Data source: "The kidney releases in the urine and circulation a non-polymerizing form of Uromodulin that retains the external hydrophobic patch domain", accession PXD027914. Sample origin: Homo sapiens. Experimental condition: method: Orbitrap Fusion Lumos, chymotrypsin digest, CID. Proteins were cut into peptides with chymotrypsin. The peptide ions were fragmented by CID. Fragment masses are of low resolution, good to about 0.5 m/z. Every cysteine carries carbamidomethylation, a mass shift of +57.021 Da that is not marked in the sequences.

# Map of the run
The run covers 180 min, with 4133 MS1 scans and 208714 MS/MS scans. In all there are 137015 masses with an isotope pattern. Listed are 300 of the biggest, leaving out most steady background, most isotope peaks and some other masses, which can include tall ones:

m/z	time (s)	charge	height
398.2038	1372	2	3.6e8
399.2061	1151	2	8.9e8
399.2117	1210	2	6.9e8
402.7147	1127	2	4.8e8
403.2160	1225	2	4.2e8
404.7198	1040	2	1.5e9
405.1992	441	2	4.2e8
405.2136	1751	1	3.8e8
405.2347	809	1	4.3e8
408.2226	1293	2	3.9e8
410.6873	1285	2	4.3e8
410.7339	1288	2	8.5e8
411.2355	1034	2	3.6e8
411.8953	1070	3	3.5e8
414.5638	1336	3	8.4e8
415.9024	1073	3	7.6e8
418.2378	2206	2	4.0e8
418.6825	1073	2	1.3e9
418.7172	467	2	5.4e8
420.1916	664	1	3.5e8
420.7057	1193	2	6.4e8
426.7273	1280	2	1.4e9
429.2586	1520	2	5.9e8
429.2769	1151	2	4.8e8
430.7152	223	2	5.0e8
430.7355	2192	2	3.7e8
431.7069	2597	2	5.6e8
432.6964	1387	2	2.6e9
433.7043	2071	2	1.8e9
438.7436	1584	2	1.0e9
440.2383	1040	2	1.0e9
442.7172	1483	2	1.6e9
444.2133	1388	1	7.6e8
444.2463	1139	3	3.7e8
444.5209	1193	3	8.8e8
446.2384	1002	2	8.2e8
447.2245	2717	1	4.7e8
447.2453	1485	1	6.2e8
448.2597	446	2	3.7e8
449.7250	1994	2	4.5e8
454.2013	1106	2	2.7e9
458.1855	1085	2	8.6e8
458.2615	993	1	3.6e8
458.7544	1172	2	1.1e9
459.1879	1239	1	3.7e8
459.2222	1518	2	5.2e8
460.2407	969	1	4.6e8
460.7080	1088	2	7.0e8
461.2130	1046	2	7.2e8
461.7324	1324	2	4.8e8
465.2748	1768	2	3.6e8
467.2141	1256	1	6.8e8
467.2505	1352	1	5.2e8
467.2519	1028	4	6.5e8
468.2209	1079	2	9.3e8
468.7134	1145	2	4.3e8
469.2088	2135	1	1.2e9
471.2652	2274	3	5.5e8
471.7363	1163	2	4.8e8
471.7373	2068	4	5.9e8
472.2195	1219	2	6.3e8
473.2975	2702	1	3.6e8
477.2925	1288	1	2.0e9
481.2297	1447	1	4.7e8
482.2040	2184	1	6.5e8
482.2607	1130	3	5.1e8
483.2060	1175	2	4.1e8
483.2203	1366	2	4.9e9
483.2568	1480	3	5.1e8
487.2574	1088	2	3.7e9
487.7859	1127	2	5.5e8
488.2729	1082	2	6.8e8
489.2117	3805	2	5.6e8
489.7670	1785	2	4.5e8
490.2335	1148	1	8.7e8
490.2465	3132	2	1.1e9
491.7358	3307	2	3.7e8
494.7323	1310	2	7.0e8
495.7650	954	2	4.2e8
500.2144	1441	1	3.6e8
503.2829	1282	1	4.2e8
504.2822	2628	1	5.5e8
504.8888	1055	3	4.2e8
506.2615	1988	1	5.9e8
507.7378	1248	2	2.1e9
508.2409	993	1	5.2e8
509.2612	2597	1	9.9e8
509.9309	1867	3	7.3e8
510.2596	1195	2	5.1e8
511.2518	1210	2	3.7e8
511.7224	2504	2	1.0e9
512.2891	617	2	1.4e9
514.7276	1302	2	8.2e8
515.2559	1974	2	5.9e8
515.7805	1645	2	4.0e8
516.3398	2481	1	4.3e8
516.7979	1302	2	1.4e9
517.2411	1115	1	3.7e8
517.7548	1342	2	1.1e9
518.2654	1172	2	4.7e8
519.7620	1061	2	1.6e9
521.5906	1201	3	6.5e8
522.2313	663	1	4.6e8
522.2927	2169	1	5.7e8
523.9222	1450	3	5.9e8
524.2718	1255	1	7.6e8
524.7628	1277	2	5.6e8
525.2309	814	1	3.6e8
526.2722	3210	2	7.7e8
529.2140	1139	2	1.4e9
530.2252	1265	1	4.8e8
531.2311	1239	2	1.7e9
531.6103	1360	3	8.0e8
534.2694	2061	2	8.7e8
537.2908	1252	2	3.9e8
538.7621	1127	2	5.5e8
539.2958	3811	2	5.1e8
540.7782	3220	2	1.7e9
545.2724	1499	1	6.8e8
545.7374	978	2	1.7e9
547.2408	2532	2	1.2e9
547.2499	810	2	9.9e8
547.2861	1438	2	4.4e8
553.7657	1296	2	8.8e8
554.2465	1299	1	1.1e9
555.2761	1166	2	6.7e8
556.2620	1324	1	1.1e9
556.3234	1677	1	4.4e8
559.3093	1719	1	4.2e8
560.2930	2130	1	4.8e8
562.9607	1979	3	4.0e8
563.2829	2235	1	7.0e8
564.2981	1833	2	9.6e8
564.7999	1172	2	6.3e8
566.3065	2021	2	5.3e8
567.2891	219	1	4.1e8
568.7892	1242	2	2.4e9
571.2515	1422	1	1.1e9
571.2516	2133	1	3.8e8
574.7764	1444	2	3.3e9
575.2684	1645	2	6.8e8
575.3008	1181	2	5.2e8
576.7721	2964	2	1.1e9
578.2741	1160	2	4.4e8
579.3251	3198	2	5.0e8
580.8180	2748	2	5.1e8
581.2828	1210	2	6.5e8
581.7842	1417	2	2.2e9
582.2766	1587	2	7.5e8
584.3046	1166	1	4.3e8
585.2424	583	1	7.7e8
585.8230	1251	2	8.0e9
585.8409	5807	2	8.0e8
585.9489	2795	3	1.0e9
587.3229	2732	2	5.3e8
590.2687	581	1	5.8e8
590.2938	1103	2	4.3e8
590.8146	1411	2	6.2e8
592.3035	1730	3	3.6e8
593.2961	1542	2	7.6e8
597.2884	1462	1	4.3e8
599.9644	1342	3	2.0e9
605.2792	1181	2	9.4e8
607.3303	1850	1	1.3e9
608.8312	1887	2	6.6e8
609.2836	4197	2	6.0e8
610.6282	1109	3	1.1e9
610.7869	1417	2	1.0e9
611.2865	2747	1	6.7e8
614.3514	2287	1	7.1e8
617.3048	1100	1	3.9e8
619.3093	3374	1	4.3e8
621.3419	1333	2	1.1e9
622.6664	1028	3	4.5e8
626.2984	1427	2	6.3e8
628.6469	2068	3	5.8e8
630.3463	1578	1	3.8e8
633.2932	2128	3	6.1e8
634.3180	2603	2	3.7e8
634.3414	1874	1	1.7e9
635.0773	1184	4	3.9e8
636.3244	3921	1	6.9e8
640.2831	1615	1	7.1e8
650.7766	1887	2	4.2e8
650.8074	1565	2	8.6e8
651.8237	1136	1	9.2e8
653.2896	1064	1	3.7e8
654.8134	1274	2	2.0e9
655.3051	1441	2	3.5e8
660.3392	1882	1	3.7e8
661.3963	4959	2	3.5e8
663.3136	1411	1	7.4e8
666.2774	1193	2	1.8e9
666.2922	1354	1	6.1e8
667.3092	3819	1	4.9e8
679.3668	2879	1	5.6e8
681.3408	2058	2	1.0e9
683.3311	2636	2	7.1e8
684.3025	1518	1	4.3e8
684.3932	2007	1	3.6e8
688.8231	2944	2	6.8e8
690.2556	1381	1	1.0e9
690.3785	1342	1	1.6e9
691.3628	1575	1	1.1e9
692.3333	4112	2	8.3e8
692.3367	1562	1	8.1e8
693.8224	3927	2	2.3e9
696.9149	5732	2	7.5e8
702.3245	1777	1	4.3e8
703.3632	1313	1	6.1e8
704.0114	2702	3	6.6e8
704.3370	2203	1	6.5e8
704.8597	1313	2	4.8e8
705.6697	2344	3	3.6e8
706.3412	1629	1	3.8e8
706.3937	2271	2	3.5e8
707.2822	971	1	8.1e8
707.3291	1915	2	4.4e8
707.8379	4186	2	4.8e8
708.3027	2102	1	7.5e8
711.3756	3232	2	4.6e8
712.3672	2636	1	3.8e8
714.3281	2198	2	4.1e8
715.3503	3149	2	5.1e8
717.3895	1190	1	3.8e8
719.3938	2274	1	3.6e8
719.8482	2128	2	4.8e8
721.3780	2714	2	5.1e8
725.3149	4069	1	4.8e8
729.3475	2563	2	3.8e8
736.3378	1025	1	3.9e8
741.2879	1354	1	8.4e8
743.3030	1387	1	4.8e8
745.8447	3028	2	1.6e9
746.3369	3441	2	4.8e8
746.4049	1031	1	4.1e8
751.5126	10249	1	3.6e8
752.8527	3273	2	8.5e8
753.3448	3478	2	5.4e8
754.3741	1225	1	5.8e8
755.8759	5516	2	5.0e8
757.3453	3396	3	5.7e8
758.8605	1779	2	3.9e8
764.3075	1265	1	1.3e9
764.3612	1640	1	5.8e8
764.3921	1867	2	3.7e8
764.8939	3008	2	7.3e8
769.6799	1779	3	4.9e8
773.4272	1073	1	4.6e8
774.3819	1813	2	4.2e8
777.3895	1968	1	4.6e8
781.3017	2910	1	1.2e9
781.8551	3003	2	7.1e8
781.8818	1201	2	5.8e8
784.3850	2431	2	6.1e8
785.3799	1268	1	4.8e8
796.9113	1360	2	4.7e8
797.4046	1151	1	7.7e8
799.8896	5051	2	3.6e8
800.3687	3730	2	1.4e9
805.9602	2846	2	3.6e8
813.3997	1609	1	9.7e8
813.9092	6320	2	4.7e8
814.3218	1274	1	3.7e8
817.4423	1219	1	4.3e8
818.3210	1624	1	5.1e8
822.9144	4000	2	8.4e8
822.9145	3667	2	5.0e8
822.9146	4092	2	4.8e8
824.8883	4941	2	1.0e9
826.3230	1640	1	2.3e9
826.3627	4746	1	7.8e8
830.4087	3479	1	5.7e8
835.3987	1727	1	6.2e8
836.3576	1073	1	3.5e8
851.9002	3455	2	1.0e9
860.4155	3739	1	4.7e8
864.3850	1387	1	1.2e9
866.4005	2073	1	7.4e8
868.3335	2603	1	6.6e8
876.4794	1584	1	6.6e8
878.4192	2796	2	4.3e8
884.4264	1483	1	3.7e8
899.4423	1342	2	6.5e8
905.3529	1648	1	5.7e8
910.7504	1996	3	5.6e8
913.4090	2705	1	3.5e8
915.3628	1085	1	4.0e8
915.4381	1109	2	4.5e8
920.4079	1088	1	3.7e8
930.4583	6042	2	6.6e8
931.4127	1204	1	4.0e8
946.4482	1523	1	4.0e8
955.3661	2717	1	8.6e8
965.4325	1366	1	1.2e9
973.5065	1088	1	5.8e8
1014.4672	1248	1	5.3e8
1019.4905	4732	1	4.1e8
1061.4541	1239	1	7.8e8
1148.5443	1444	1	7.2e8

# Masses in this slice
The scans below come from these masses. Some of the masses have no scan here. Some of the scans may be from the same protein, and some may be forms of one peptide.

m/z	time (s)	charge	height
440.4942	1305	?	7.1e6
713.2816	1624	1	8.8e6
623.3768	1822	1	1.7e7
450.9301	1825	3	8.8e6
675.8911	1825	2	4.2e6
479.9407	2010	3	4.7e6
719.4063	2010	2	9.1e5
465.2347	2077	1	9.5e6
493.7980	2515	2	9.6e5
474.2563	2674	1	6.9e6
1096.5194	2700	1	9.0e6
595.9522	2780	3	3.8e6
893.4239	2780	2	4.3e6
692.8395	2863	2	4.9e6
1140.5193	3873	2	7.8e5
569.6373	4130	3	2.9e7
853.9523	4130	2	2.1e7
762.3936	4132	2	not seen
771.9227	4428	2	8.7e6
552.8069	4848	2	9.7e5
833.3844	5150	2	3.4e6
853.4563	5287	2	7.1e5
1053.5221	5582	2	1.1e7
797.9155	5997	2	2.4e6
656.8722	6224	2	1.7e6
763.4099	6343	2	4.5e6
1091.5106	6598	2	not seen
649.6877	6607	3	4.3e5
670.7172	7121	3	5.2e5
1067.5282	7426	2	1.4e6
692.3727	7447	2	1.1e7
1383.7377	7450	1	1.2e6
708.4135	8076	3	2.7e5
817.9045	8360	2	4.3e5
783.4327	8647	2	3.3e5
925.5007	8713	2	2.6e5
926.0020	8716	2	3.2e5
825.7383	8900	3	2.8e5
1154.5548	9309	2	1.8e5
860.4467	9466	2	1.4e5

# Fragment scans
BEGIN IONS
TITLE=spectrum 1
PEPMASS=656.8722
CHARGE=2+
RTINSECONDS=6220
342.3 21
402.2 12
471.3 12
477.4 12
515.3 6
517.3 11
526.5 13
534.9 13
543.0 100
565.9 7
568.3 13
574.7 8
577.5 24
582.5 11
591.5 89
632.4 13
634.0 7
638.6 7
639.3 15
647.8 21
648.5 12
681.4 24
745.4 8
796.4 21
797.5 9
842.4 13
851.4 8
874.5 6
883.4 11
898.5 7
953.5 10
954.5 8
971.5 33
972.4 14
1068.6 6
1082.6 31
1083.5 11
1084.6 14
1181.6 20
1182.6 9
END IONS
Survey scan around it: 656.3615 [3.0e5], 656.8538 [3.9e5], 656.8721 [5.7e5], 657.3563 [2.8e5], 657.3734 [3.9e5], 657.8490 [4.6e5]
Ranking:
1. LDPLELSEGKVL (secure)
Source protein: Basal cell adhesion molecule (BCAM, P50895)
Fragment matches: y(10)++ = 543.0; b(11)++ or y(11)-H2O++ = 591.5; b(10) = 1082.6; b(6) = 681.4; y(3)-NH3 = 342.3; parent-H2O++ = 647.8; b(11) = 1181.6; y(10) = 1084.6; y(6) = 632.4; b(5) = 568.3; b(10) 13C = 1083.5; y(7) = 745.4; y(8) = 874.5

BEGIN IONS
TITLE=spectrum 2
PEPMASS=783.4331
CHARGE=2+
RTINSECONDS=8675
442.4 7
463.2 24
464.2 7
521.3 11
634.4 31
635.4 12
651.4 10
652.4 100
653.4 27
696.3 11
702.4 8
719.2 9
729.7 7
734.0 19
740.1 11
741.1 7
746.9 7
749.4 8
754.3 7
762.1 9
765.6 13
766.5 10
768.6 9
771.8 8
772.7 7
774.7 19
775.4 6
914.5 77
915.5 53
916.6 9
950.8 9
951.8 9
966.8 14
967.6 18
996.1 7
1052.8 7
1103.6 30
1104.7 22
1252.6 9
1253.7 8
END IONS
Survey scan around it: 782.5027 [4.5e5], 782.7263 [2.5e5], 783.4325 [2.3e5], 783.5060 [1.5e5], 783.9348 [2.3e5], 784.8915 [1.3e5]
Ranking:
1. ISLPQLPPSAVPAEF (probable)
Source protein: Tissue alpha-L-fucosidase (FUCA1, P04066)
Fragment matches: b(6) = 652.4; y(9) = 914.5; y(9) 13C = 915.5; b(6)-H2O = 634.4; b(11) = 1103.6; b(6) 13C = 653.4; y(4) = 463.2; b(11) 13C = 1104.7; parent-H2O++ = 774.7; b(5)-H2O = 521.3; y(12) = 1252.6; b(7) = 749.4; y(7)-H2O = 702.4; y(4) 13C = 464.2

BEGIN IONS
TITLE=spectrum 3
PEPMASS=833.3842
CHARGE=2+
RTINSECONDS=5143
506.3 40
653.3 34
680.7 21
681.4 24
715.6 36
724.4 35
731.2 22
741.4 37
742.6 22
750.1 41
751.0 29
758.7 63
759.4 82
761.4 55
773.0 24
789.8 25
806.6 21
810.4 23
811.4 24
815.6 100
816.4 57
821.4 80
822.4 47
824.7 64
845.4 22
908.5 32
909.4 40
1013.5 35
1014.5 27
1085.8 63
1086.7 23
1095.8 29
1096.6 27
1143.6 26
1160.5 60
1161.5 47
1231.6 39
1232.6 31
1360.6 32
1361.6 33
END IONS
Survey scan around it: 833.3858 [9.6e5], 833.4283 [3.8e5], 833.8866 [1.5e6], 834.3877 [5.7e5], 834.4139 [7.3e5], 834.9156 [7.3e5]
Ranking:
1. VLDSNDNSPAFAESSL (probable)
Source protein: Protocadherin-12 (PCDH12, Q9NPG4)
Fragment matches: y(8) = 821.4; parent-H2O++ = 824.7; b(11) = 1160.5; b(11) 13C = 1161.5; y(8) 13C = 822.4; y(5) = 506.3; b(12) = 1231.6; b(7)-NH3 = 741.4; y(7) = 724.4; b(10) = 1013.5; y(6) = 653.3; b(13) 13C = 1361.6; y(9) = 908.5; b(13) = 1360.6; b(12) 13C = 1232.6; b(10) 13C = 1014.5; b(11)-NH3 = 1143.6; b(8) = 845.4

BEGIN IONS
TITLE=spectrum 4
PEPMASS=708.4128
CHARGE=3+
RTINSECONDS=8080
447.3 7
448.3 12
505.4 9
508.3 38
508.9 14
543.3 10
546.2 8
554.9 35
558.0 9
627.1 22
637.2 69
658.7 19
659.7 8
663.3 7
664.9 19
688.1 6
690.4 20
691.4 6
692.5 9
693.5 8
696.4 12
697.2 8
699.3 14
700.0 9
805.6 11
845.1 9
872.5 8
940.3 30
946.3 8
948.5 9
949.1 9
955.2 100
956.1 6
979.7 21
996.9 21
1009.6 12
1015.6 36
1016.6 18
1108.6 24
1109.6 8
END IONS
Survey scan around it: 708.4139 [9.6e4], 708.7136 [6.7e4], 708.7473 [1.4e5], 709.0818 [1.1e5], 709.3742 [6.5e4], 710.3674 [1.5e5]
Ranking:
1. NIGPTKDGLIVPIFQERLL (secure)
Source protein: Tissue alpha-L-fucosidase (FUCA1, P04066)
Fragment matches: y(8)++ = 508.3; y(8) = 1015.6; b(11)++ = 554.9; b(17)++ = 940.3; b(11) = 1108.6; b(18)++ or y(18)-NH3++ = 996.9; y(8) 13C = 1016.6; y(12)++ = 699.3; b(10) = 1009.6; y(6) = 805.6; y(17)++ = 948.5; y(9)++ = 558.0; b(10)++ = 505.4; b(11) 13C = 1109.6

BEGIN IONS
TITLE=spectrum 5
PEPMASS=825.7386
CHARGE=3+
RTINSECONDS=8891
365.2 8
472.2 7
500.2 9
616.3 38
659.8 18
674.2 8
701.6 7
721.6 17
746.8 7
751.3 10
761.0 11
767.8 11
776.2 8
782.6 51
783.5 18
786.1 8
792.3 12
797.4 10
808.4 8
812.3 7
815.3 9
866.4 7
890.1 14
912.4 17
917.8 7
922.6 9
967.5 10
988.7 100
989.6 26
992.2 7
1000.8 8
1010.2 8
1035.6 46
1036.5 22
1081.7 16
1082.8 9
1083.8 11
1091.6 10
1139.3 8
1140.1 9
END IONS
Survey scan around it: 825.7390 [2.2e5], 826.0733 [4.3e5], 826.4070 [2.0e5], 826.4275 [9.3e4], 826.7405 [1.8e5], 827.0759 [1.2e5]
Ranking:
1. TPDWPSLDSRPLPAWFDEAKF (probable)
Source protein: Tissue alpha-L-fucosidase (FUCA1, P04066)
Fragment matches: y(17)++ = 988.7; y(13)++ = 782.6; b(8) = 912.4; y(18)+++ = 721.6; y(18)++ = 1081.7; y(20)+++ = 792.3; b(14)++ = 767.8; b(19)++ = 1091.6; b(7) = 797.4; b(4) = 500.2; y(3) = 365.2; y(19)++ = 1139.3

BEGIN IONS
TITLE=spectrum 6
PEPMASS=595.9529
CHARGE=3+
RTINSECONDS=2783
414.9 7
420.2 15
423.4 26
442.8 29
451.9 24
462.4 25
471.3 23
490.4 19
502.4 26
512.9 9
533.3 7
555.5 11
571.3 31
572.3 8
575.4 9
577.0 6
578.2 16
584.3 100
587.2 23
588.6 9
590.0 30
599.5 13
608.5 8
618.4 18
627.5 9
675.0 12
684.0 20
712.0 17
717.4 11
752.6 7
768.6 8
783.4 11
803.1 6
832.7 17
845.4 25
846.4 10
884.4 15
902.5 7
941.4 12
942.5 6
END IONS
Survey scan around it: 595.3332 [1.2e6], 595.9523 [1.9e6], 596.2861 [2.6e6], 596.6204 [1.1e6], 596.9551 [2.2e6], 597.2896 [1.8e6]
Ranking:
1. DRALDPDTGPNTLHTY (secure)
Source protein: Protocadherin-12 (PCDH12, Q9NPG4)
Fragment matches: b(5) = 571.3; parent-H2O+++ = 590.0; b(8)++ or y(8)-H2O++ = 442.8; y(7)++ = 423.4; y(9)++ = 502.4; b(9)-H2O++ = 462.4; y(7) = 845.4; y(8)++ = 451.9; b(9)++ = 471.3; b(13)++ = 684.0; b(12)-H2O++ = 618.4; y(3) = 420.2; b(8) = 884.4; b(13)-H2O++ = 675.0; b(9) = 941.4; b(7) = 783.4; y(7) 13C = 846.4; b(12)++ = 627.5; b(5) 13C = 572.3; y(11)++ = 608.5; y(8) = 902.5; b(14)++ = 752.6; y(4) = 533.3; b(15)++ = 803.1; b(11)++ = 577.0; b(9) 13C = 942.5

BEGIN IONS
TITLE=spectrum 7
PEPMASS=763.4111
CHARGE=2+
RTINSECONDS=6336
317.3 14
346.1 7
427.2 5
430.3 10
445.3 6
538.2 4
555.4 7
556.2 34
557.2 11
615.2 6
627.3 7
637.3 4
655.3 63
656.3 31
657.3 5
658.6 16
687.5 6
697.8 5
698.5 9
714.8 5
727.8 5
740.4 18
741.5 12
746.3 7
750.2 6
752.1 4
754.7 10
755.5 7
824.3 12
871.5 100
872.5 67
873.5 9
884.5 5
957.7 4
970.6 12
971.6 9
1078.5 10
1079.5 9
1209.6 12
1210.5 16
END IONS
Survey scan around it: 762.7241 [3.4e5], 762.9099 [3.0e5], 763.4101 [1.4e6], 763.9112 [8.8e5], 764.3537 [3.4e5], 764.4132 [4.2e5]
Ranking:
1. [-17.0265]-QVSEEVPSGTVIGKL (secure)
Source protein: Protocadherin-12 (PCDH12, Q9NPG4)
Fragment matches: y(9) = 871.5; y(9) 13C = 872.5; b(6) = 655.3; b(5) = 556.2; b(6) 13C = 656.3; y(13)++ = 658.6; y(3) = 317.3; b(12) = 1209.6; y(10) = 970.6; b(5) 13C = 557.2; b(11)-H2O = 1078.5; y(4) = 430.3; parent-H2O++ = 754.7; y(10) 13C = 971.6; a(6) = 627.3; y(7) = 687.5; b(4) = 427.2; b(5)-H2O = 538.2; b(6)-H2O = 637.3

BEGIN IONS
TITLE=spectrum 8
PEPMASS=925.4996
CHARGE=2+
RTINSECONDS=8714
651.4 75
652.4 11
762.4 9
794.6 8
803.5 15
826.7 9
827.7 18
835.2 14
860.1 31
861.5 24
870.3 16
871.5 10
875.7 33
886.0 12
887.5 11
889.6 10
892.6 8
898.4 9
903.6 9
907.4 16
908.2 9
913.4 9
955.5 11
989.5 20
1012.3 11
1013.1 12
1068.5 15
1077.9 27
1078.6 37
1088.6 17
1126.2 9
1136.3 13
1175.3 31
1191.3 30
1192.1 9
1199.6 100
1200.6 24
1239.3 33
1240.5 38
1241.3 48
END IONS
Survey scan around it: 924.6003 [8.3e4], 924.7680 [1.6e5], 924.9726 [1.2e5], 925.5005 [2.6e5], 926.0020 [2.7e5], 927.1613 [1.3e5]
Ranking:
1. QLPQALPIQVDSEEGLL (probable)
Source protein: Protocadherin-12 (PCDH12, Q9NPG4)
Fragment matches: y(11) = 1199.6; b(6) = 651.4; y(11) 13C = 1200.6; b(8) or y(8) = 861.5; b(9) or y(9) = 989.5; b(10) = 1088.6; b(6) 13C = 652.4; y(7) = 762.4

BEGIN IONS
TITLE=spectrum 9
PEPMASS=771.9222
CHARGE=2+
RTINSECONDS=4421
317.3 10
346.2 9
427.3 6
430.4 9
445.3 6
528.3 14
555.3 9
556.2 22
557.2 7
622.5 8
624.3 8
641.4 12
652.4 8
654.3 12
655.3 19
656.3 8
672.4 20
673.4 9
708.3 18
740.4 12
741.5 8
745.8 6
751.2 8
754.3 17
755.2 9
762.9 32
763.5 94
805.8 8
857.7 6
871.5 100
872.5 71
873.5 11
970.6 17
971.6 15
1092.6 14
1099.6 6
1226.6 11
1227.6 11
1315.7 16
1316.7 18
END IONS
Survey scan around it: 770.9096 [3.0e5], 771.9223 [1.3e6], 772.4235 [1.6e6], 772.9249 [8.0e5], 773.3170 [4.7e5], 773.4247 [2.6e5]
Compared with scan 7, this peptide measures about 17.02 Da heavier. The peaks in common include that scan's y(3), y(4), y(9) and y(10). Shifted by that mass: scan 7's b(6) to 672.4, b(12) to 1226.6.
Ranking:
1. QVSEEVPSGTVIGKL (secure)
Source protein: Protocadherin-12 (PCDH12, Q9NPG4)
Fragment matches: y(9) = 871.5; y(9) 13C = 872.5; parent-H2O++ = 762.9; b(5)-NH3 = 556.2; b(6) = 672.4; b(6)-NH3 = 655.3; y(10) = 970.6; y(13) = 1315.7; b(6)-H2O = 654.3; b(12) = 1226.6; y(3) = 317.3; b(6) 13C = 673.4; y(4) = 430.4; b(5)-H2O = 555.3; b(6)-NH3 13C = 656.3; b(5)-NH3 13C = 557.2; b(4)-NH3 = 427.3; y(11) = 1099.6

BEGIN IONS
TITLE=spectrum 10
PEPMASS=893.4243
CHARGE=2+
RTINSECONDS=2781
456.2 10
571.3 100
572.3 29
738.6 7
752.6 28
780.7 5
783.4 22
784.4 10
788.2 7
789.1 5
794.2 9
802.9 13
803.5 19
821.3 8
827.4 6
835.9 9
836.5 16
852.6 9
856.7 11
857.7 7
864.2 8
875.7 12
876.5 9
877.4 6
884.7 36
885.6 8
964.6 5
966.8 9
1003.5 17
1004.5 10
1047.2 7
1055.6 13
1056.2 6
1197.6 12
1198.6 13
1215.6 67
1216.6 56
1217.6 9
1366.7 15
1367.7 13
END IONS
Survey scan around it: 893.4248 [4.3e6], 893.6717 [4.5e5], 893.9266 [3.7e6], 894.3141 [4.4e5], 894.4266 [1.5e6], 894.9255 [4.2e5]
Same neutral mass as scan 6, in a different charge state and at about the same time. Recurring here: scan 6's b(5), b(7) and b(15)++.
Ranking:
1. DRALDPDTGPNTLHTY (secure)
Source protein: Protocadherin-12 (PCDH12, Q9NPG4)
Fragment matches: b(5) = 571.3; y(11) = 1215.6; y(11) 13C = 1216.6; parent-H2O++ = 884.7; b(5) 13C = 572.3; b(7) = 783.4; y(9) = 1003.5; b(13) = 1366.7; b(13) 13C = 1367.7; y(11)-NH3 = 1198.6; b(15)++ = 802.9; y(11)-H2O = 1197.6; y(9) 13C = 1004.5; b(4) = 456.2; b(7) 13C = 784.4; y(15)++ = 835.9; y(7)-H2O = 827.4

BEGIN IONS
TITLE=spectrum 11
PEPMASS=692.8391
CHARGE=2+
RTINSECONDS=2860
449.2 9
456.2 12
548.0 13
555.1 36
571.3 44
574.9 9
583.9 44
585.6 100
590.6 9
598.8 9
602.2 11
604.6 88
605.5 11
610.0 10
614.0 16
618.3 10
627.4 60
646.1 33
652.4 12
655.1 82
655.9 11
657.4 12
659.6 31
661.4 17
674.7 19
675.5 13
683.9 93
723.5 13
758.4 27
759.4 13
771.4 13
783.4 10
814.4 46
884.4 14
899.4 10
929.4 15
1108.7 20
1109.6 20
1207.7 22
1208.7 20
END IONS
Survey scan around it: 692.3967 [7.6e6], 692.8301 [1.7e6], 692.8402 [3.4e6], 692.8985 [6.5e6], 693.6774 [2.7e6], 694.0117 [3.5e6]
Against scan 10, the neutral mass is about 401.17 Da lighter. Recurring here: that scan's b(4), b(5) and b(7). Shifted by that mass: that scan's y(9) to 602.2 (y(6) here), y(11) to 814.4 (y(8) here).
Ranking:
1. DRALDPDTGPNTL (probable)
Source protein: Protocadherin-12 (PCDH12, Q9NPG4)
Fragment matches: parent-H2O++ = 683.9; b(12)++ = 627.4; y(8) = 814.4; b(5) = 571.3; y(9) = 929.4; b(8) = 884.4; b(4) = 456.2; y(6) = 602.2; b(7) = 783.4

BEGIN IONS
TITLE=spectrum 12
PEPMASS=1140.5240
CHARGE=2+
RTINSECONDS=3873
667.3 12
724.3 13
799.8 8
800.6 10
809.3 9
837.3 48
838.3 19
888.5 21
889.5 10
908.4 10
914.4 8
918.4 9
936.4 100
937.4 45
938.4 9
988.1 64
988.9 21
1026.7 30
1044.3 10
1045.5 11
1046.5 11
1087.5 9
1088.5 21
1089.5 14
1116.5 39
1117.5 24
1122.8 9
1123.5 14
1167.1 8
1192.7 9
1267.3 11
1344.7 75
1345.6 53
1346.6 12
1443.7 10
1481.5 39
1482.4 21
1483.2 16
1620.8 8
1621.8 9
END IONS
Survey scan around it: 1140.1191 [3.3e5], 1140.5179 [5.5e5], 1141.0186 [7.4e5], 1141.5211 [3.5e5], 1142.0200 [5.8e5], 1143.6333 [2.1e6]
Ranking:
1. [-17.0265]-QCHEEGLVPSKTSPSEACAPL (probable)
Source protein: Laminin subunit beta-2 (LAMB2, P55268)
Fragment matches: b(8) = 936.4; y(13) = 1344.7; y(13) 13C = 1345.6; b(7) = 837.3; b(8) 13C = 937.4; b(7) 13C = 838.3; b(6) = 724.3; b(5) = 667.3; y(14) = 1443.7; a(8) = 908.4; b(8)-H2O = 918.4; a(7) = 809.3; b(15) 13C = 1621.8; y(9)-NH3 = 914.4; b(15) = 1620.8

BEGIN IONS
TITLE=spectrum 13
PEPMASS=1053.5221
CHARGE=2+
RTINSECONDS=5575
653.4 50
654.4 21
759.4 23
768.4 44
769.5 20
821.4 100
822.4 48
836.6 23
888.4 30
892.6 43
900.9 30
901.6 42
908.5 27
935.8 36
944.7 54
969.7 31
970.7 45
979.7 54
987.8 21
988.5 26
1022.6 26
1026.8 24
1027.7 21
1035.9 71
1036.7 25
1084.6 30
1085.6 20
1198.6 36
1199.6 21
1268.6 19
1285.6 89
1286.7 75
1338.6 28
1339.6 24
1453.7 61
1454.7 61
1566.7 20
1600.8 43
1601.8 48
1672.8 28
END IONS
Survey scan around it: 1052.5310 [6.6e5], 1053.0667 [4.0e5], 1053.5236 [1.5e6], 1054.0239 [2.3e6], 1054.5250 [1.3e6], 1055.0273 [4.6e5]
Against scan 3, this peptide measures about 440.28 Da heavier. Shared peaks include scan 3's y(8) and y(9). Moved by the same mass: scan 3's b(8) to 1285.6 (b(12) here), b(11) to 1600.8 (b(15) here).
Ranking:
1. VKVNVLDSNDNSPAFAESSL (secure)
Source protein: Protocadherin-12 (PCDH12, Q9NPG4)
Fragment matches: y(8) = 821.4; b(12) = 1285.6; b(12) 13C = 1286.7; y(14) 13C = 1454.7; y(14) = 1453.7; b(18)++ = 944.7; y(6) or b(6) = 653.4; y(8) 13C = 822.4; b(15) 13C = 1601.8; b(7) = 768.4; b(15) = 1600.8; b(11) = 1198.6; b(9) = 969.7; b(17)++ = 900.9; b(10) = 1084.6; y(13) = 1338.6; y(9) = 908.5; y(10) = 1022.6; y(13) 13C = 1339.6; b(16)++ = 836.6; b(11) 13C = 1199.6; b(10) 13C = 1085.6; y(15) = 1566.7; b(7) 13C = 769.5; b(12)-NH3 = 1268.6

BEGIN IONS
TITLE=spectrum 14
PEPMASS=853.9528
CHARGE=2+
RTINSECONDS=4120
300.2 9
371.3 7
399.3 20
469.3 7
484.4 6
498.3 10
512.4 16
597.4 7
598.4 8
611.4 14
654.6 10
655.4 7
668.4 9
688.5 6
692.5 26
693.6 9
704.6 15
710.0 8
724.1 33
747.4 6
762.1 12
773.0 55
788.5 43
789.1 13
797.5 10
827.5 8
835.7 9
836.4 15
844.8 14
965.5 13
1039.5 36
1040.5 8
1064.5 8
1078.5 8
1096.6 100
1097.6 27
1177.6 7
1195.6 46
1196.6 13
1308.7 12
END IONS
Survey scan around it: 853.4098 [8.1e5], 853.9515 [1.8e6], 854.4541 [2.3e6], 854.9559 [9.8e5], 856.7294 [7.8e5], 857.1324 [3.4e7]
Ranking:
1. ALDVIVGPDETKHAEL (secure)
Source protein: Protocadherin-12 (PCDH12, Q9NPG4)
Fragment matches: y(10) = 1096.6; y(11) = 1195.6; b(15)++ = 788.5; y(9) = 1039.5; b(14)++ = 724.1; y(10) 13C = 1097.6; b(4) = 399.3; b(5) = 512.4; y(13)++ = 704.6; b(6) = 611.4; parent-H2O++ = 844.8; y(11) 13C = 1196.6; y(12) = 1308.7; y(14)++ = 762.1; b(3) = 300.2; b(7) = 668.4; y(9) 13C = 1040.5; y(11)++ = 598.4; y(7) = 827.5; y(10)-H2O = 1078.5; y(5) = 597.4; y(4) = 469.3; a(4) = 371.3; y(11)-H2O = 1177.6; a(5) = 484.4; b(13)++ = 688.5; b(8)-H2O = 747.4

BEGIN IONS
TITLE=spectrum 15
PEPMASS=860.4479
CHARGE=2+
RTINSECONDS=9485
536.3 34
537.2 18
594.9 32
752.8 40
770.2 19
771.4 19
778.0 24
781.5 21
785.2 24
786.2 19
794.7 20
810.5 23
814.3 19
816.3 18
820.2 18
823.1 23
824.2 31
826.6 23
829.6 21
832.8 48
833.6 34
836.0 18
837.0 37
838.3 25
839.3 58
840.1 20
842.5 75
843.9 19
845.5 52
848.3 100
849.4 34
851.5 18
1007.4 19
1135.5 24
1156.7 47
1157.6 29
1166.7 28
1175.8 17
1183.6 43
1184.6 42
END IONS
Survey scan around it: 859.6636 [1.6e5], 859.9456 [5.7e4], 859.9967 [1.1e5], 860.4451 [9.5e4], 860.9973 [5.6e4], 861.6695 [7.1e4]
Ranking: not identified

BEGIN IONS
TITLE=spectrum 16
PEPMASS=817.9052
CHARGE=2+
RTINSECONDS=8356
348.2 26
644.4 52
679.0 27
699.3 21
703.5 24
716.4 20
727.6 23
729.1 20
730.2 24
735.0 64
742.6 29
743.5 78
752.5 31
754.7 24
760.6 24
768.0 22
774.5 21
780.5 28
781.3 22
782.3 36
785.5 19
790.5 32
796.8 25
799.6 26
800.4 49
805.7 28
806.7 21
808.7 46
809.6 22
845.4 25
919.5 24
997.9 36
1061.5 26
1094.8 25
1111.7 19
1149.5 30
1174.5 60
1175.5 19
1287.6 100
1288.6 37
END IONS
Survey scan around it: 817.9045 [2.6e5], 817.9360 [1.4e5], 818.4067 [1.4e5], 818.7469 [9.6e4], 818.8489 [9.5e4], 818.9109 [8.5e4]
Ranking:
1. ALSDVTEESEIISEL (secure)
Source protein: Tissue alpha-L-fucosidase (FUCA1, P04066)
Fragment matches: b(12) = 1287.6; b(11) = 1174.5; parent-H2O++ = 808.7; b(12) 13C = 1288.6; y(7) = 790.5; y(10) = 1149.5; y(3) = 348.2; b(10) = 1061.5; b(8) = 845.4; y(6) = 703.5; y(8) = 919.5; b(7) = 716.4; b(11) 13C = 1175.5

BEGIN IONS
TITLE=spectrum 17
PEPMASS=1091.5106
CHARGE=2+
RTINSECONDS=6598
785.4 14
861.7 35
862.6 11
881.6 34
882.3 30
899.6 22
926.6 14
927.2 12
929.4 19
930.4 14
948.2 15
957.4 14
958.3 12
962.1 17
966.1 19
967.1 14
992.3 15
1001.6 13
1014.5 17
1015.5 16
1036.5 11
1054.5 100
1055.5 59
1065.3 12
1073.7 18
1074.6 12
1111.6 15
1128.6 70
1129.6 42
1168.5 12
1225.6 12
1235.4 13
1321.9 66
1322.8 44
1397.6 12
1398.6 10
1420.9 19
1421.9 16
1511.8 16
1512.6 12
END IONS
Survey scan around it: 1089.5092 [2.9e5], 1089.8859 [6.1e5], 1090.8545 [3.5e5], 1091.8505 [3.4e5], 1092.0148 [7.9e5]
Ranking:
1. KVEISDINDNPPSFLEDSY (probable)
Source protein: Protocadherin alpha-C2 (PCDHAC2, Q9Y5I4)
Fragment matches: y(9) = 1054.5; b(10) = 1128.6; y(9) 13C = 1055.5; b(10) 13C = 1129.6; b(8)-H2O = 881.6; b(8) = 899.6; b(9) = 1014.5; b(10)-NH3 = 1111.6; b(7) = 785.4; y(8) = 957.4; y(12) = 1397.6; y(10) = 1168.5; b(11) = 1225.6; y(9)-H2O = 1036.5; y(12) 13C = 1398.6

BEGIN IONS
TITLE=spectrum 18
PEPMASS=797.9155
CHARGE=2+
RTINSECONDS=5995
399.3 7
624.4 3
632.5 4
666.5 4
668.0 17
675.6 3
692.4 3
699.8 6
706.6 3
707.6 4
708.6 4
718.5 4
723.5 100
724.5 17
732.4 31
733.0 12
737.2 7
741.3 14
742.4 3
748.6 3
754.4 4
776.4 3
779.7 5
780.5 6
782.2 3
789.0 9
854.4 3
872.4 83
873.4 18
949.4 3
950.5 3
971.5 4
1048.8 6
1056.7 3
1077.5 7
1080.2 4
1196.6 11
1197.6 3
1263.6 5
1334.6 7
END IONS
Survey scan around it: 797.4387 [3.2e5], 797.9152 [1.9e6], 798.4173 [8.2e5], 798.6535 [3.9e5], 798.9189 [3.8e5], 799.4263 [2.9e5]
Ranking:
1. RLEPQVPEQWAEL (secure)
Source protein: Laminin subunit beta-2 (LAMB2, P55268)
Fragment matches: b(6) = 723.5; y(7) = 872.4; b(12)++ = 732.4; y(7) 13C = 873.4; b(6) 13C = 724.5; b(11)++ = 668.0; y(10) = 1196.6; parent-H2O++ = 789.0; b(3) = 399.3; b(11) = 1334.6; b(9) = 1077.5; b(10) = 1263.6; y(8) = 971.5; b(5) = 624.4; b(8) = 949.4; y(10) 13C = 1197.6; y(7)-H2O = 854.4

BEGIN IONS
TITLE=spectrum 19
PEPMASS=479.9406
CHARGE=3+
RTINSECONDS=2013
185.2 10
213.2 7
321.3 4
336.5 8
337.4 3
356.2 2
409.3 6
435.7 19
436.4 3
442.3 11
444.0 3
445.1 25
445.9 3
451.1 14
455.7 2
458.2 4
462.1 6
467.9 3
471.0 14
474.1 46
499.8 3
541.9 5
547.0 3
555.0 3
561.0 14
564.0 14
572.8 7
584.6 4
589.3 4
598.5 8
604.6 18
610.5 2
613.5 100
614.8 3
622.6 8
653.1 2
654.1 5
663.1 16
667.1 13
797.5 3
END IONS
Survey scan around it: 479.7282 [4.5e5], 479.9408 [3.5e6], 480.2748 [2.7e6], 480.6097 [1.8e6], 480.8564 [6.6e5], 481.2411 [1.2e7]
Ranking:
1. IVVKELDREIHS (secure)
Source protein: Protocadherin-12 (PCDH12, Q9NPG4)
Fragment matches: y(10)++ = 613.5; parent-H2O+++ = 474.1; b(11)+++ = 445.1; y(7)++ = 435.7; y(10)-H2O++ = 604.6; y(11)++ = 663.1; y(9)++ = 564.0; b(11)++ = 667.1; y(11)+++ = 442.3; a(2) = 185.2; b(10)++ = 598.5; b(2) = 213.2; b(9)++ = 541.9; y(5)++ = 321.3; y(8)++ = 499.8; b(7) = 797.5; y(3) = 356.2

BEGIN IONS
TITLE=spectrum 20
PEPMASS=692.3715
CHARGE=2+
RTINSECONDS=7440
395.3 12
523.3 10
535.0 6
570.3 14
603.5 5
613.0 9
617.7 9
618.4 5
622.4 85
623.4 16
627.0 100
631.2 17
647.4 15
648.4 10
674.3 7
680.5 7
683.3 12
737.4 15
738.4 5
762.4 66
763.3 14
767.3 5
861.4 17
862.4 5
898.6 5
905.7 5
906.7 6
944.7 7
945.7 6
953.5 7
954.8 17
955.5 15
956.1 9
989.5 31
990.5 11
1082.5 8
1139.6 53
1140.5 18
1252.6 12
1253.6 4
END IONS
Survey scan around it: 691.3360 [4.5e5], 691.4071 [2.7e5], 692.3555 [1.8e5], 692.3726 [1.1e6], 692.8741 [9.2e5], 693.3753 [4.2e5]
Ranking:
1. ALPIQVDSEEGLL (secure)
Source protein: Protocadherin-12 (PCDH12, Q9NPG4)
Fragment matches: b(6) = 622.4; y(7) = 762.4; b(11) = 1139.6; y(9) = 989.5; b(11) 13C = 1140.5; y(8) = 861.4; b(6) 13C = 623.4; b(7) = 737.4; y(6) = 647.4; y(7) 13C = 763.3; b(12) = 1252.6; b(4) = 395.3; parent-H2O++ = 683.3; y(9) 13C = 990.5; b(5) = 523.3; b(10) = 1082.5; b(9) = 953.5; b(7) 13C = 738.4; y(8) 13C = 862.4; b(12) 13C = 1253.6

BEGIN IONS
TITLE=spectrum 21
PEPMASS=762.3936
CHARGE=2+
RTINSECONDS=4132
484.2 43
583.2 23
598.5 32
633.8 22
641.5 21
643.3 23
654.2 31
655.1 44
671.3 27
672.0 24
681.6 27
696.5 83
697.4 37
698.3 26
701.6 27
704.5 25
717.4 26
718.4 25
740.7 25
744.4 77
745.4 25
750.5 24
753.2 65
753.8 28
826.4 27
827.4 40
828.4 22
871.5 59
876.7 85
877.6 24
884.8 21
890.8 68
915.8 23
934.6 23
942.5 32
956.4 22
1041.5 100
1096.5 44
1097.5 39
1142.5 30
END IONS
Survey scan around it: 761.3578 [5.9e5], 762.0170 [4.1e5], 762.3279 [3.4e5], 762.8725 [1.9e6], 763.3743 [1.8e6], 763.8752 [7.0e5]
Ranking:
1. DVIVGPDETKHAEL selected as M+1 (secure)
Source protein: Protocadherin-12 (PCDH12, Q9NPG4)
Fragment matches: b(7) or b(13)++ = 696.5; parent-H2O++ = 753.2; y(10) = 1096.5; y(12)++ = 655.1; b(5) = 484.2; y(7) = 827.4; y(11)++ = 598.5; y(8) = 942.5; y(6) = 698.3; y(13)++ = 704.5; y(7) 13C = 828.4

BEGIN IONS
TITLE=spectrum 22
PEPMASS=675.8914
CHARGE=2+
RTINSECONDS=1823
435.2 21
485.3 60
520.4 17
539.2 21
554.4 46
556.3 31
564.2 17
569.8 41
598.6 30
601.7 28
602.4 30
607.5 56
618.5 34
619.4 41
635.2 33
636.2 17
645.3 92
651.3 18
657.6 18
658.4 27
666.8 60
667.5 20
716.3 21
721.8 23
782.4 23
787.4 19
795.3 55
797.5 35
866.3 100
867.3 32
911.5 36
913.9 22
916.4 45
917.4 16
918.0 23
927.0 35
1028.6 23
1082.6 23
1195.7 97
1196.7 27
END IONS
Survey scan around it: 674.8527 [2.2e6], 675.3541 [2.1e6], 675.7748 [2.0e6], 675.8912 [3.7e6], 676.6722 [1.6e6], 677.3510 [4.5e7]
Compared with scan 19, the neutral mass is about 87.03 Da lighter. The peaks in common include that scan's b(7) and b(10)++. Moved by the same mass, divided by the ion's charge: that scan's y(9)++ to 520.4 (y(8)++ here), y(10)++ to 569.8 (y(9)++ here), y(11)++ to 619.4 (y(10)++ here).
Ranking:
1. IVVKELDREIH (secure)
Source protein: Protocadherin-12 (PCDH12, Q9NPG4)
Fragment matches: b(10) = 1195.7; parent-H2O++ = 666.8; y(4) = 554.4; y(9)++ = 569.8; y(10)++ = 619.4; y(7) = 911.5; b(7) = 797.5; b(10)++ = 598.6; b(10) 13C = 1196.7; y(6) = 782.4; b(9) = 1082.6; y(5)-H2O = 651.3; y(8)++ = 520.4

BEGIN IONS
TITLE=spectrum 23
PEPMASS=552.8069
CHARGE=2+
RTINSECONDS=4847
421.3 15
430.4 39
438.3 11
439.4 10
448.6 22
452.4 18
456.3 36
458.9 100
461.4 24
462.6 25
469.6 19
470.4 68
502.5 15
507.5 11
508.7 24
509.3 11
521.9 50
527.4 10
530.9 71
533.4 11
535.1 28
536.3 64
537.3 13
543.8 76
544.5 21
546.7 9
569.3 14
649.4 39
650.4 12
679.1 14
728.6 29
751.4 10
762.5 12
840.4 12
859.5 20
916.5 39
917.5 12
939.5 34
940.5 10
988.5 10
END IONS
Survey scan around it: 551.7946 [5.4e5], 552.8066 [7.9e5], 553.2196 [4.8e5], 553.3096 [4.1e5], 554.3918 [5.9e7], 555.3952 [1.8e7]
Ranking:
1. TSGPLLDRVF (secure)
Source protein: Inositol oxygenase (MIOX, Q9UGB7)
Fragment matches: y(8)++ = 458.9; parent-H2O++ = 543.8; b(9)++ = 470.4; y(4) = 536.3; y(5) = 649.4; y(7)++ = 430.4; y(8) = 916.5; b(5) = 456.3; b(9) = 939.5; y(7) = 859.5; y(9)++ = 502.5; y(3) = 421.3; b(6) = 569.3; y(4) 13C = 537.3; y(5) 13C = 650.4; y(6) = 762.5; b(8) = 840.4; y(8) 13C = 917.5; b(5)-H2O = 438.3; b(9) 13C = 940.5

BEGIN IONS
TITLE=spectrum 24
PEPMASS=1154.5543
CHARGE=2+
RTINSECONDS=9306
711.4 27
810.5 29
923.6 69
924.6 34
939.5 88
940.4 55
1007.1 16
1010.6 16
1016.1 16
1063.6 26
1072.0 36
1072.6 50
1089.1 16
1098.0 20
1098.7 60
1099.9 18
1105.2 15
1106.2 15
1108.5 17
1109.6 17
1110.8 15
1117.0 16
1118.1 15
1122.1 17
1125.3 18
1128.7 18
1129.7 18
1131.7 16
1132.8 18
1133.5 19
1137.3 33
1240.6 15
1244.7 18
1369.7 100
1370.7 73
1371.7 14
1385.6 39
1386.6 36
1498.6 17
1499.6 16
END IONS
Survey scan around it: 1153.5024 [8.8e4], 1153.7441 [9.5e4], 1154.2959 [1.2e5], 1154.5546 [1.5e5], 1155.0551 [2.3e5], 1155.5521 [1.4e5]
Ranking:
1. [+42.0106]-ATRSPGVVISDDEPGYDLDLF (probable)
Source protein: Hypoxanthine-guanine phosphoribosyltransferase (HPRT1, P00492)
Fragment matches: b(13) = 1369.7; y(8) = 939.5; b(13) 13C = 1370.7; b(9) = 923.6; y(8) 13C = 940.4; y(12) = 1385.6; y(12) 13C = 1386.6; b(20)++ = 1072.0; b(9) 13C = 924.6; b(8) = 810.5; b(7) = 711.4; y(20)++ = 1098.0; y(13) = 1498.6; y(13) 13C = 1499.6; b(10) = 1010.6; y(20)-H2O++ = 1089.1; b(12) = 1240.6

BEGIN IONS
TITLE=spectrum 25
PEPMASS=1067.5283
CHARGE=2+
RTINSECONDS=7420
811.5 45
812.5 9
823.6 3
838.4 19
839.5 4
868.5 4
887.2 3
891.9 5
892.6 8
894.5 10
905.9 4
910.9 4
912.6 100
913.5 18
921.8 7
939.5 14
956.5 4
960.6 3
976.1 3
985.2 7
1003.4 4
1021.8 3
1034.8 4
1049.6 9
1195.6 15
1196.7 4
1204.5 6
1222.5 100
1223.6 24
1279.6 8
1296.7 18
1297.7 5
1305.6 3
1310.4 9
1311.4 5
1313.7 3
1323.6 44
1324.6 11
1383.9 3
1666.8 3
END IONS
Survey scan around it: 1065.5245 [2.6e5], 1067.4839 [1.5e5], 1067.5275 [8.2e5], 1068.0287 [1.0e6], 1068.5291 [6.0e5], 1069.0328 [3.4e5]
Ranking:
1. DVVERLVTPGETPSWTGSGF (probable)
Source protein: Laminin subunit beta-2 (LAMB2, P55268)
Fragment matches: y(12) = 1222.5; b(8) = 912.6; b(7) = 811.5; y(13) = 1323.6; y(12) 13C = 1223.6; y(8) = 838.4; b(12) = 1296.7; b(8) 13C = 913.5; b(11) = 1195.6; y(9) = 939.5; y(13) 13C = 1324.6; b(8)-H2O = 894.5; b(7) 13C = 812.5; b(10)-NH3 = 1049.6; b(12)-NH3 = 1279.6; y(12)-H2O = 1204.5; b(12) 13C = 1297.7; b(18)++ = 956.5; b(11) 13C = 1196.7; y(17)++ = 910.9; y(8) 13C = 839.5; b(15) = 1666.8; y(18)++ = 960.6; y(13)-H2O = 1305.6

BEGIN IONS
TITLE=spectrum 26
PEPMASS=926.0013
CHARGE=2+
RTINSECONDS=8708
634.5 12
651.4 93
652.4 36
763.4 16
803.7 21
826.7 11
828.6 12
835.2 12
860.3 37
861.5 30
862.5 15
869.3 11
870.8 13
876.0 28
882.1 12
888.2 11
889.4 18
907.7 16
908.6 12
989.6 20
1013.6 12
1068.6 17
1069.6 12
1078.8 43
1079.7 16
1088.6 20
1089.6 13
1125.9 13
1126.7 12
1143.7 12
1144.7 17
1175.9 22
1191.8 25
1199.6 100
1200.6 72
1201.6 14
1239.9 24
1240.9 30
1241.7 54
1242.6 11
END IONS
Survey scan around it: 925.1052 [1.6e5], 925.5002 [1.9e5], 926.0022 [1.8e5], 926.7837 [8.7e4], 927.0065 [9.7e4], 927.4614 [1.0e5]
Ranking:
1. QLPQALPIQVDSEEGLL selected as M+1 (probable)
Source protein: Protocadherin-12 (PCDH12, Q9NPG4)
Fragment matches: y(11) = 1199.6; b(6) = 651.4; y(11) 13C = 1200.6; b(6) 13C = 652.4; b(10) = 1088.6; y(9) or b(9) = 989.6; b(10) 13C = 1089.6; b(6)-NH3 = 634.5

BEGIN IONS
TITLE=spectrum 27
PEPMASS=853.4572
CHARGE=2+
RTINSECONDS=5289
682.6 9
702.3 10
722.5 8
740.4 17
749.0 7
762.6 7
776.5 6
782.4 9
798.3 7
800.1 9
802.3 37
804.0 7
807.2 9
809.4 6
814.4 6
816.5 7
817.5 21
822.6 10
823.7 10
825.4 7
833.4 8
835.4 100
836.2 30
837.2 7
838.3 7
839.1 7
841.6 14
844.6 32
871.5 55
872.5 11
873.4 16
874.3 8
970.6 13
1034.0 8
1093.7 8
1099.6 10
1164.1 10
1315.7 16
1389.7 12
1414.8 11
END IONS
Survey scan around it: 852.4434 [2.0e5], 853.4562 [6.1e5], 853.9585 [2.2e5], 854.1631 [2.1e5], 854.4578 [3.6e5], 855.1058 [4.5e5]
Against scan 9, the neutral mass is about 163.07 Da heavier. The peaks in common include scan 9's y(9), y(10), y(11) and y(13). Moved by the same mass: that scan's b(6) to 835.4 (b(7) here), b(12) to 1389.7 (b(13) here).
Ranking:
1. YQVSEEVPSGTVIGKL (probable)
Source protein: Protocadherin-12 (PCDH12, Q9NPG4)
Fragment matches: b(7) = 835.4; y(9) = 871.5; parent-H2O++ = 844.6; y(13) = 1315.7; y(10) = 970.6; b(13) = 1389.7; y(9) 13C = 872.5; y(14) = 1414.8; y(11) = 1099.6

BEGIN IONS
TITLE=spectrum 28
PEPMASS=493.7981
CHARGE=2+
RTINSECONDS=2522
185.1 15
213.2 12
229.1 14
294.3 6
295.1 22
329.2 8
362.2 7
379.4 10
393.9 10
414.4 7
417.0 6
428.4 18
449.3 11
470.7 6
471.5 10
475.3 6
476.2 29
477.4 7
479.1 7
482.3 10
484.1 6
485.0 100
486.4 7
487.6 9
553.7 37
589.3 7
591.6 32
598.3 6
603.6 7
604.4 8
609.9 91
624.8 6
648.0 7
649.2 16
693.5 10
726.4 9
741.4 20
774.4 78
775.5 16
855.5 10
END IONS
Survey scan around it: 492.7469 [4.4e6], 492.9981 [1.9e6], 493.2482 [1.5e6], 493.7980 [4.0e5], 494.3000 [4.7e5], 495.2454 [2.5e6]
Ranking:
1. VIGKLSQEL (secure)
Source protein: Protocadherin-12 (PCDH12, Q9NPG4)
Fragment matches: parent-H2O++ = 485.0; y(7) = 774.4; y(4) = 476.2; b(8)++ = 428.4; y(7) 13C = 775.5; a(2) = 185.1; b(2) = 213.2; b(8) = 855.5; b(7) = 726.4; y(5) = 589.3; b(6) = 598.3

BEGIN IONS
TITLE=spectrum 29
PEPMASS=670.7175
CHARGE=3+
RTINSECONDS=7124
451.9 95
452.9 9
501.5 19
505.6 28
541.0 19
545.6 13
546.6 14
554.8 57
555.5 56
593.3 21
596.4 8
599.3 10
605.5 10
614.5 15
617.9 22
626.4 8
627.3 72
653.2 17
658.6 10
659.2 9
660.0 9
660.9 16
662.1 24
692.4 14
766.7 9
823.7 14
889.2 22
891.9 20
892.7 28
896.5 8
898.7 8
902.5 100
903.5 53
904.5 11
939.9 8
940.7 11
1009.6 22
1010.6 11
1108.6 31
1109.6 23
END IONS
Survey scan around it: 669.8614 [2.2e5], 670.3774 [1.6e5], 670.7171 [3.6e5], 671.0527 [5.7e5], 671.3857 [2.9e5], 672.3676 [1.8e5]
Against scan 4, the neutral mass is about 113.09 Da lighter. Recurring here: scan 4's b(10), b(10)++, b(11) and b(11)++. Shifted by that mass, divided by the ion's charge: that scan's y(6) to 692.4 (y(5) here), y(8) to 902.5 (y(7) here), y(8)++ to 451.9 (y(7)++ here), y(9)++ to 501.5 (y(8)++ here), y(17)++ to 891.9 (y(16)++ here).
Ranking:
1. NIGPTKDGLIVPIFQERL (probable)
Source protein: Tissue alpha-L-fucosidase (FUCA1, P04066)
Fragment matches: y(7) = 902.5; y(7)++ = 451.9; b(17)+++ = 627.3; b(11)++ = 554.8; y(7) 13C = 903.5; b(11) = 1108.6; b(10)++ = 505.6; b(11) 13C = 1109.6; b(10) = 1009.6; b(6)-H2O = 593.3; y(16)++ = 891.9; y(8)++ = 501.5; y(10)++ = 614.5; y(5) = 692.4; b(10) 13C = 1010.6; y(10)-H2O++ = 605.5; b(13)++ = 660.0; b(9) = 896.5

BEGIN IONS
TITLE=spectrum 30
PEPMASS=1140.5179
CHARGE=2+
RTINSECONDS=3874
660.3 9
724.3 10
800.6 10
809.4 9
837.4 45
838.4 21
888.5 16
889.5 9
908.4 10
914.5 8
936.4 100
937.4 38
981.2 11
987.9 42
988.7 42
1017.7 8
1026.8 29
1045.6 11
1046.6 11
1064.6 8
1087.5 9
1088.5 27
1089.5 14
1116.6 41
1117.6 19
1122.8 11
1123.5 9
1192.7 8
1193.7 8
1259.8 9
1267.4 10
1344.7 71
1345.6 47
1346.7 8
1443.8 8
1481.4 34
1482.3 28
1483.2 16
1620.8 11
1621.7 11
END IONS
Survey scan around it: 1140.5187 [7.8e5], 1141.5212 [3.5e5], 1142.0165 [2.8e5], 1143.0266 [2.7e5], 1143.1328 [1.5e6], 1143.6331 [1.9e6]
Same precursor as scan 12 and at about the same time. Recurring here: that scan's b(6), b(7), b(8), b(15), y(13) and y(14).
Ranking:
1. [-17.0265]-QCHEEGLVPSKTSPSEACAPL (probable)
Source protein: Laminin subunit beta-2 (LAMB2, P55268)
Fragment matches: b(8) = 936.4; y(13) = 1344.7; y(13) 13C = 1345.6; b(7) = 837.4; b(8) 13C = 937.4; b(19)++ = 1026.8; b(7) 13C = 838.4; b(15) = 1620.8; b(15) 13C = 1621.7; b(6) = 724.3; a(8) = 908.4; y(6) = 660.3; a(7) = 809.4; y(14) = 1443.8; y(9)-NH3 = 914.5

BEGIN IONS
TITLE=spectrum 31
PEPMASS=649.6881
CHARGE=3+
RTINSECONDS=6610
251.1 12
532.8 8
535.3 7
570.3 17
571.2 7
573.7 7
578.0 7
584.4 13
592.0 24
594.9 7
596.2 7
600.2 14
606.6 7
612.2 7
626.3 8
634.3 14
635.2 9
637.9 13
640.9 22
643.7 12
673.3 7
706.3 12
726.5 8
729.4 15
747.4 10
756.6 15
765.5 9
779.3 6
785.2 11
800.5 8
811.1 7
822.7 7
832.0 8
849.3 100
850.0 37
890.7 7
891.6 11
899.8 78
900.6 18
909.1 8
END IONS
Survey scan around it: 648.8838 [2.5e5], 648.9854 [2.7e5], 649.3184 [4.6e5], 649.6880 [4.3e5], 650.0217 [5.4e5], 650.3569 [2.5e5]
Ranking:
1. TGKNVLIVEDIIDTGKTM (probable)
Source protein: Hypoxanthine-guanine phosphoribosyltransferase (HPRT1, P00492)
Fragment matches: b(16)++ = 849.3; b(17)++ = 899.8; b(11)++ = 592.0; b(14)++ = 756.6; y(6)-H2O = 634.3; b(17)+++ = 600.2; b(13)++ = 706.3; parent-H2O+++ = 643.7; y(2) = 251.1; b(15)++ = 785.2; y(7)-H2O or b(14)-H2O++ = 747.4; y(7) = 765.5; b(7) = 726.5; b(10)++ = 535.3; b(17)-H2O++ = 890.7

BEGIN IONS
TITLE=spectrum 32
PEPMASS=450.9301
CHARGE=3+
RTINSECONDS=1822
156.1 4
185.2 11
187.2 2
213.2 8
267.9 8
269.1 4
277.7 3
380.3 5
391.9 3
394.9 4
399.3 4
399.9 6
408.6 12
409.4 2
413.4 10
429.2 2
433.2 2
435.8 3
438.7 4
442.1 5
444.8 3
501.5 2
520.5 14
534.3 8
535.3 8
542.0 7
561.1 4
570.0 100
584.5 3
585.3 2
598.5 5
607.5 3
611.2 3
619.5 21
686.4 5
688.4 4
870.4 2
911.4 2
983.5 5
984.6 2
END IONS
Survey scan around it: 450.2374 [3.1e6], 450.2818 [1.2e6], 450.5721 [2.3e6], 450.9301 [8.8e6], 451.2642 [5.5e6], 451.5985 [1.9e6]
Same neutral mass as scan 22, in a different charge state and at about the same time. Shared peaks include scan 22's b(10)++, y(7), y(8)++, y(9)++ and y(10)++.
Ranking:
1. IVVKELDREIH (secure)
Source protein: Protocadherin-12 (PCDH12, Q9NPG4)
Fragment matches: y(9)++ = 570.0; y(10)++ = 619.5; y(8)++ = 520.5; a(2) = 185.2; y(10)+++ = 413.4; b(2) = 213.2; b(9)++ = 542.0; b(10)++ = 598.5; y(1) = 156.1; y(6)++ = 391.9; y(4)++ = 277.7; y(7) = 911.4

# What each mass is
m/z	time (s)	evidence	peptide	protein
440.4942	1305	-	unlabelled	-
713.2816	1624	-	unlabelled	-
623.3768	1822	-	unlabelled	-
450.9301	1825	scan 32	IVVKELDREIH	PCDH12
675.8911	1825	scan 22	IVVKELDREIH	PCDH12
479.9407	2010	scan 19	IVVKELDREIHS	PCDH12
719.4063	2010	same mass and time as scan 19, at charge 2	IVVKELDREIHS	PCDH12
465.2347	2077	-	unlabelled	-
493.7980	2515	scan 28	VIGKLSQEL	PCDH12
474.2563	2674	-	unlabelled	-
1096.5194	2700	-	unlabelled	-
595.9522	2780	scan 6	DRALDPDTGPNTLHTY	PCDH12
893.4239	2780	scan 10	DRALDPDTGPNTLHTY	PCDH12
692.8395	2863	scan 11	DRALDPDTGPNTL	PCDH12
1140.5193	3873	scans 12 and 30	[-17.0265]-QCHEEGLVPSKTSPSEACAPL	LAMB2
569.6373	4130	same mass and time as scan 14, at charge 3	ALDVIVGPDETKHAEL	PCDH12
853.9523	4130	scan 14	ALDVIVGPDETKHAEL	PCDH12
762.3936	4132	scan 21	DVIVGPDETKHAEL selected as M+1	PCDH12
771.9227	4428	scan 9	QVSEEVPSGTVIGKL	PCDH12
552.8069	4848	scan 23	TSGPLLDRVF	MIOX
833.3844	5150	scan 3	VLDSNDNSPAFAESSL	PCDH12
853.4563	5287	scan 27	YQVSEEVPSGTVIGKL	PCDH12
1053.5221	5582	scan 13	VKVNVLDSNDNSPAFAESSL	PCDH12
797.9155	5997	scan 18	RLEPQVPEQWAEL	LAMB2
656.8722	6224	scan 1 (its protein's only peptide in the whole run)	LDPLELSEGKVL	BCAM (rests on one peptide)
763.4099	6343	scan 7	[-17.0265]-QVSEEVPSGTVIGKL	PCDH12
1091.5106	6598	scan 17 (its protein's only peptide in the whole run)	KVEISDINDNPPSFLEDSY	PCDHAC2 (rests on one peptide)
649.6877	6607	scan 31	TGKNVLIVEDIIDTGKTM	HPRT1
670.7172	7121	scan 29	NIGPTKDGLIVPIFQERL	FUCA1
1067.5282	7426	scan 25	DVVERLVTPGETPSWTGSGF	LAMB2
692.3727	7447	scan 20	ALPIQVDSEEGLL	PCDH12
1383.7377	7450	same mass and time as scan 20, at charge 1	ALPIQVDSEEGLL	PCDH12
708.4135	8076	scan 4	NIGPTKDGLIVPIFQERLL	FUCA1
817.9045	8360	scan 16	ALSDVTEESEIISEL	FUCA1
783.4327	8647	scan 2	ISLPQLPPSAVPAEF	FUCA1
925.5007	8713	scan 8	QLPQALPIQVDSEEGLL	PCDH12
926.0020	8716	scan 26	QLPQALPIQVDSEEGLL selected as M+1	PCDH12
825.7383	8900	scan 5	TPDWPSLDSRPLPAWFDEAKF	FUCA1
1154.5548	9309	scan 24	[+42.0106]-ATRSPGVVISDDEPGYDLDLF	HPRT1
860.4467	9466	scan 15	unlabelled	-

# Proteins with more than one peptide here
- Scans 2, 4, 5, 16 and 29: 5 peptides of Tissue alpha-L-fucosidase (FUCA1, P04066). These scans cover residues 38-58, 311-325, 338-356 and 442-456 of its 466 residues.
- Scans 3, 6, 7, 8, 9, 10, 11, 13, 14, 19, 20, 21, 22, 26, 27, 28 and 32: 13 peptides of Protocadherin-12 (PCDH12, Q9NPG4). These scans cover residues 34-53, 70-86, 157-172, 181-208 and 230-249 of its 1184 residues.
- Scans 12, 18, 25 and 30: 3 peptides of Laminin subunit beta-2 (LAMB2, P55268). These scans cover residues 580-599, 626-638 and 748-768 of its 1798 residues.
- Scans 24 and 31: 2 peptides of Hypoxanthine-guanine phosphoribosyltransferase (HPRT1, P00492). These scans cover residues 2-22 and 126-143 of its 218 residues.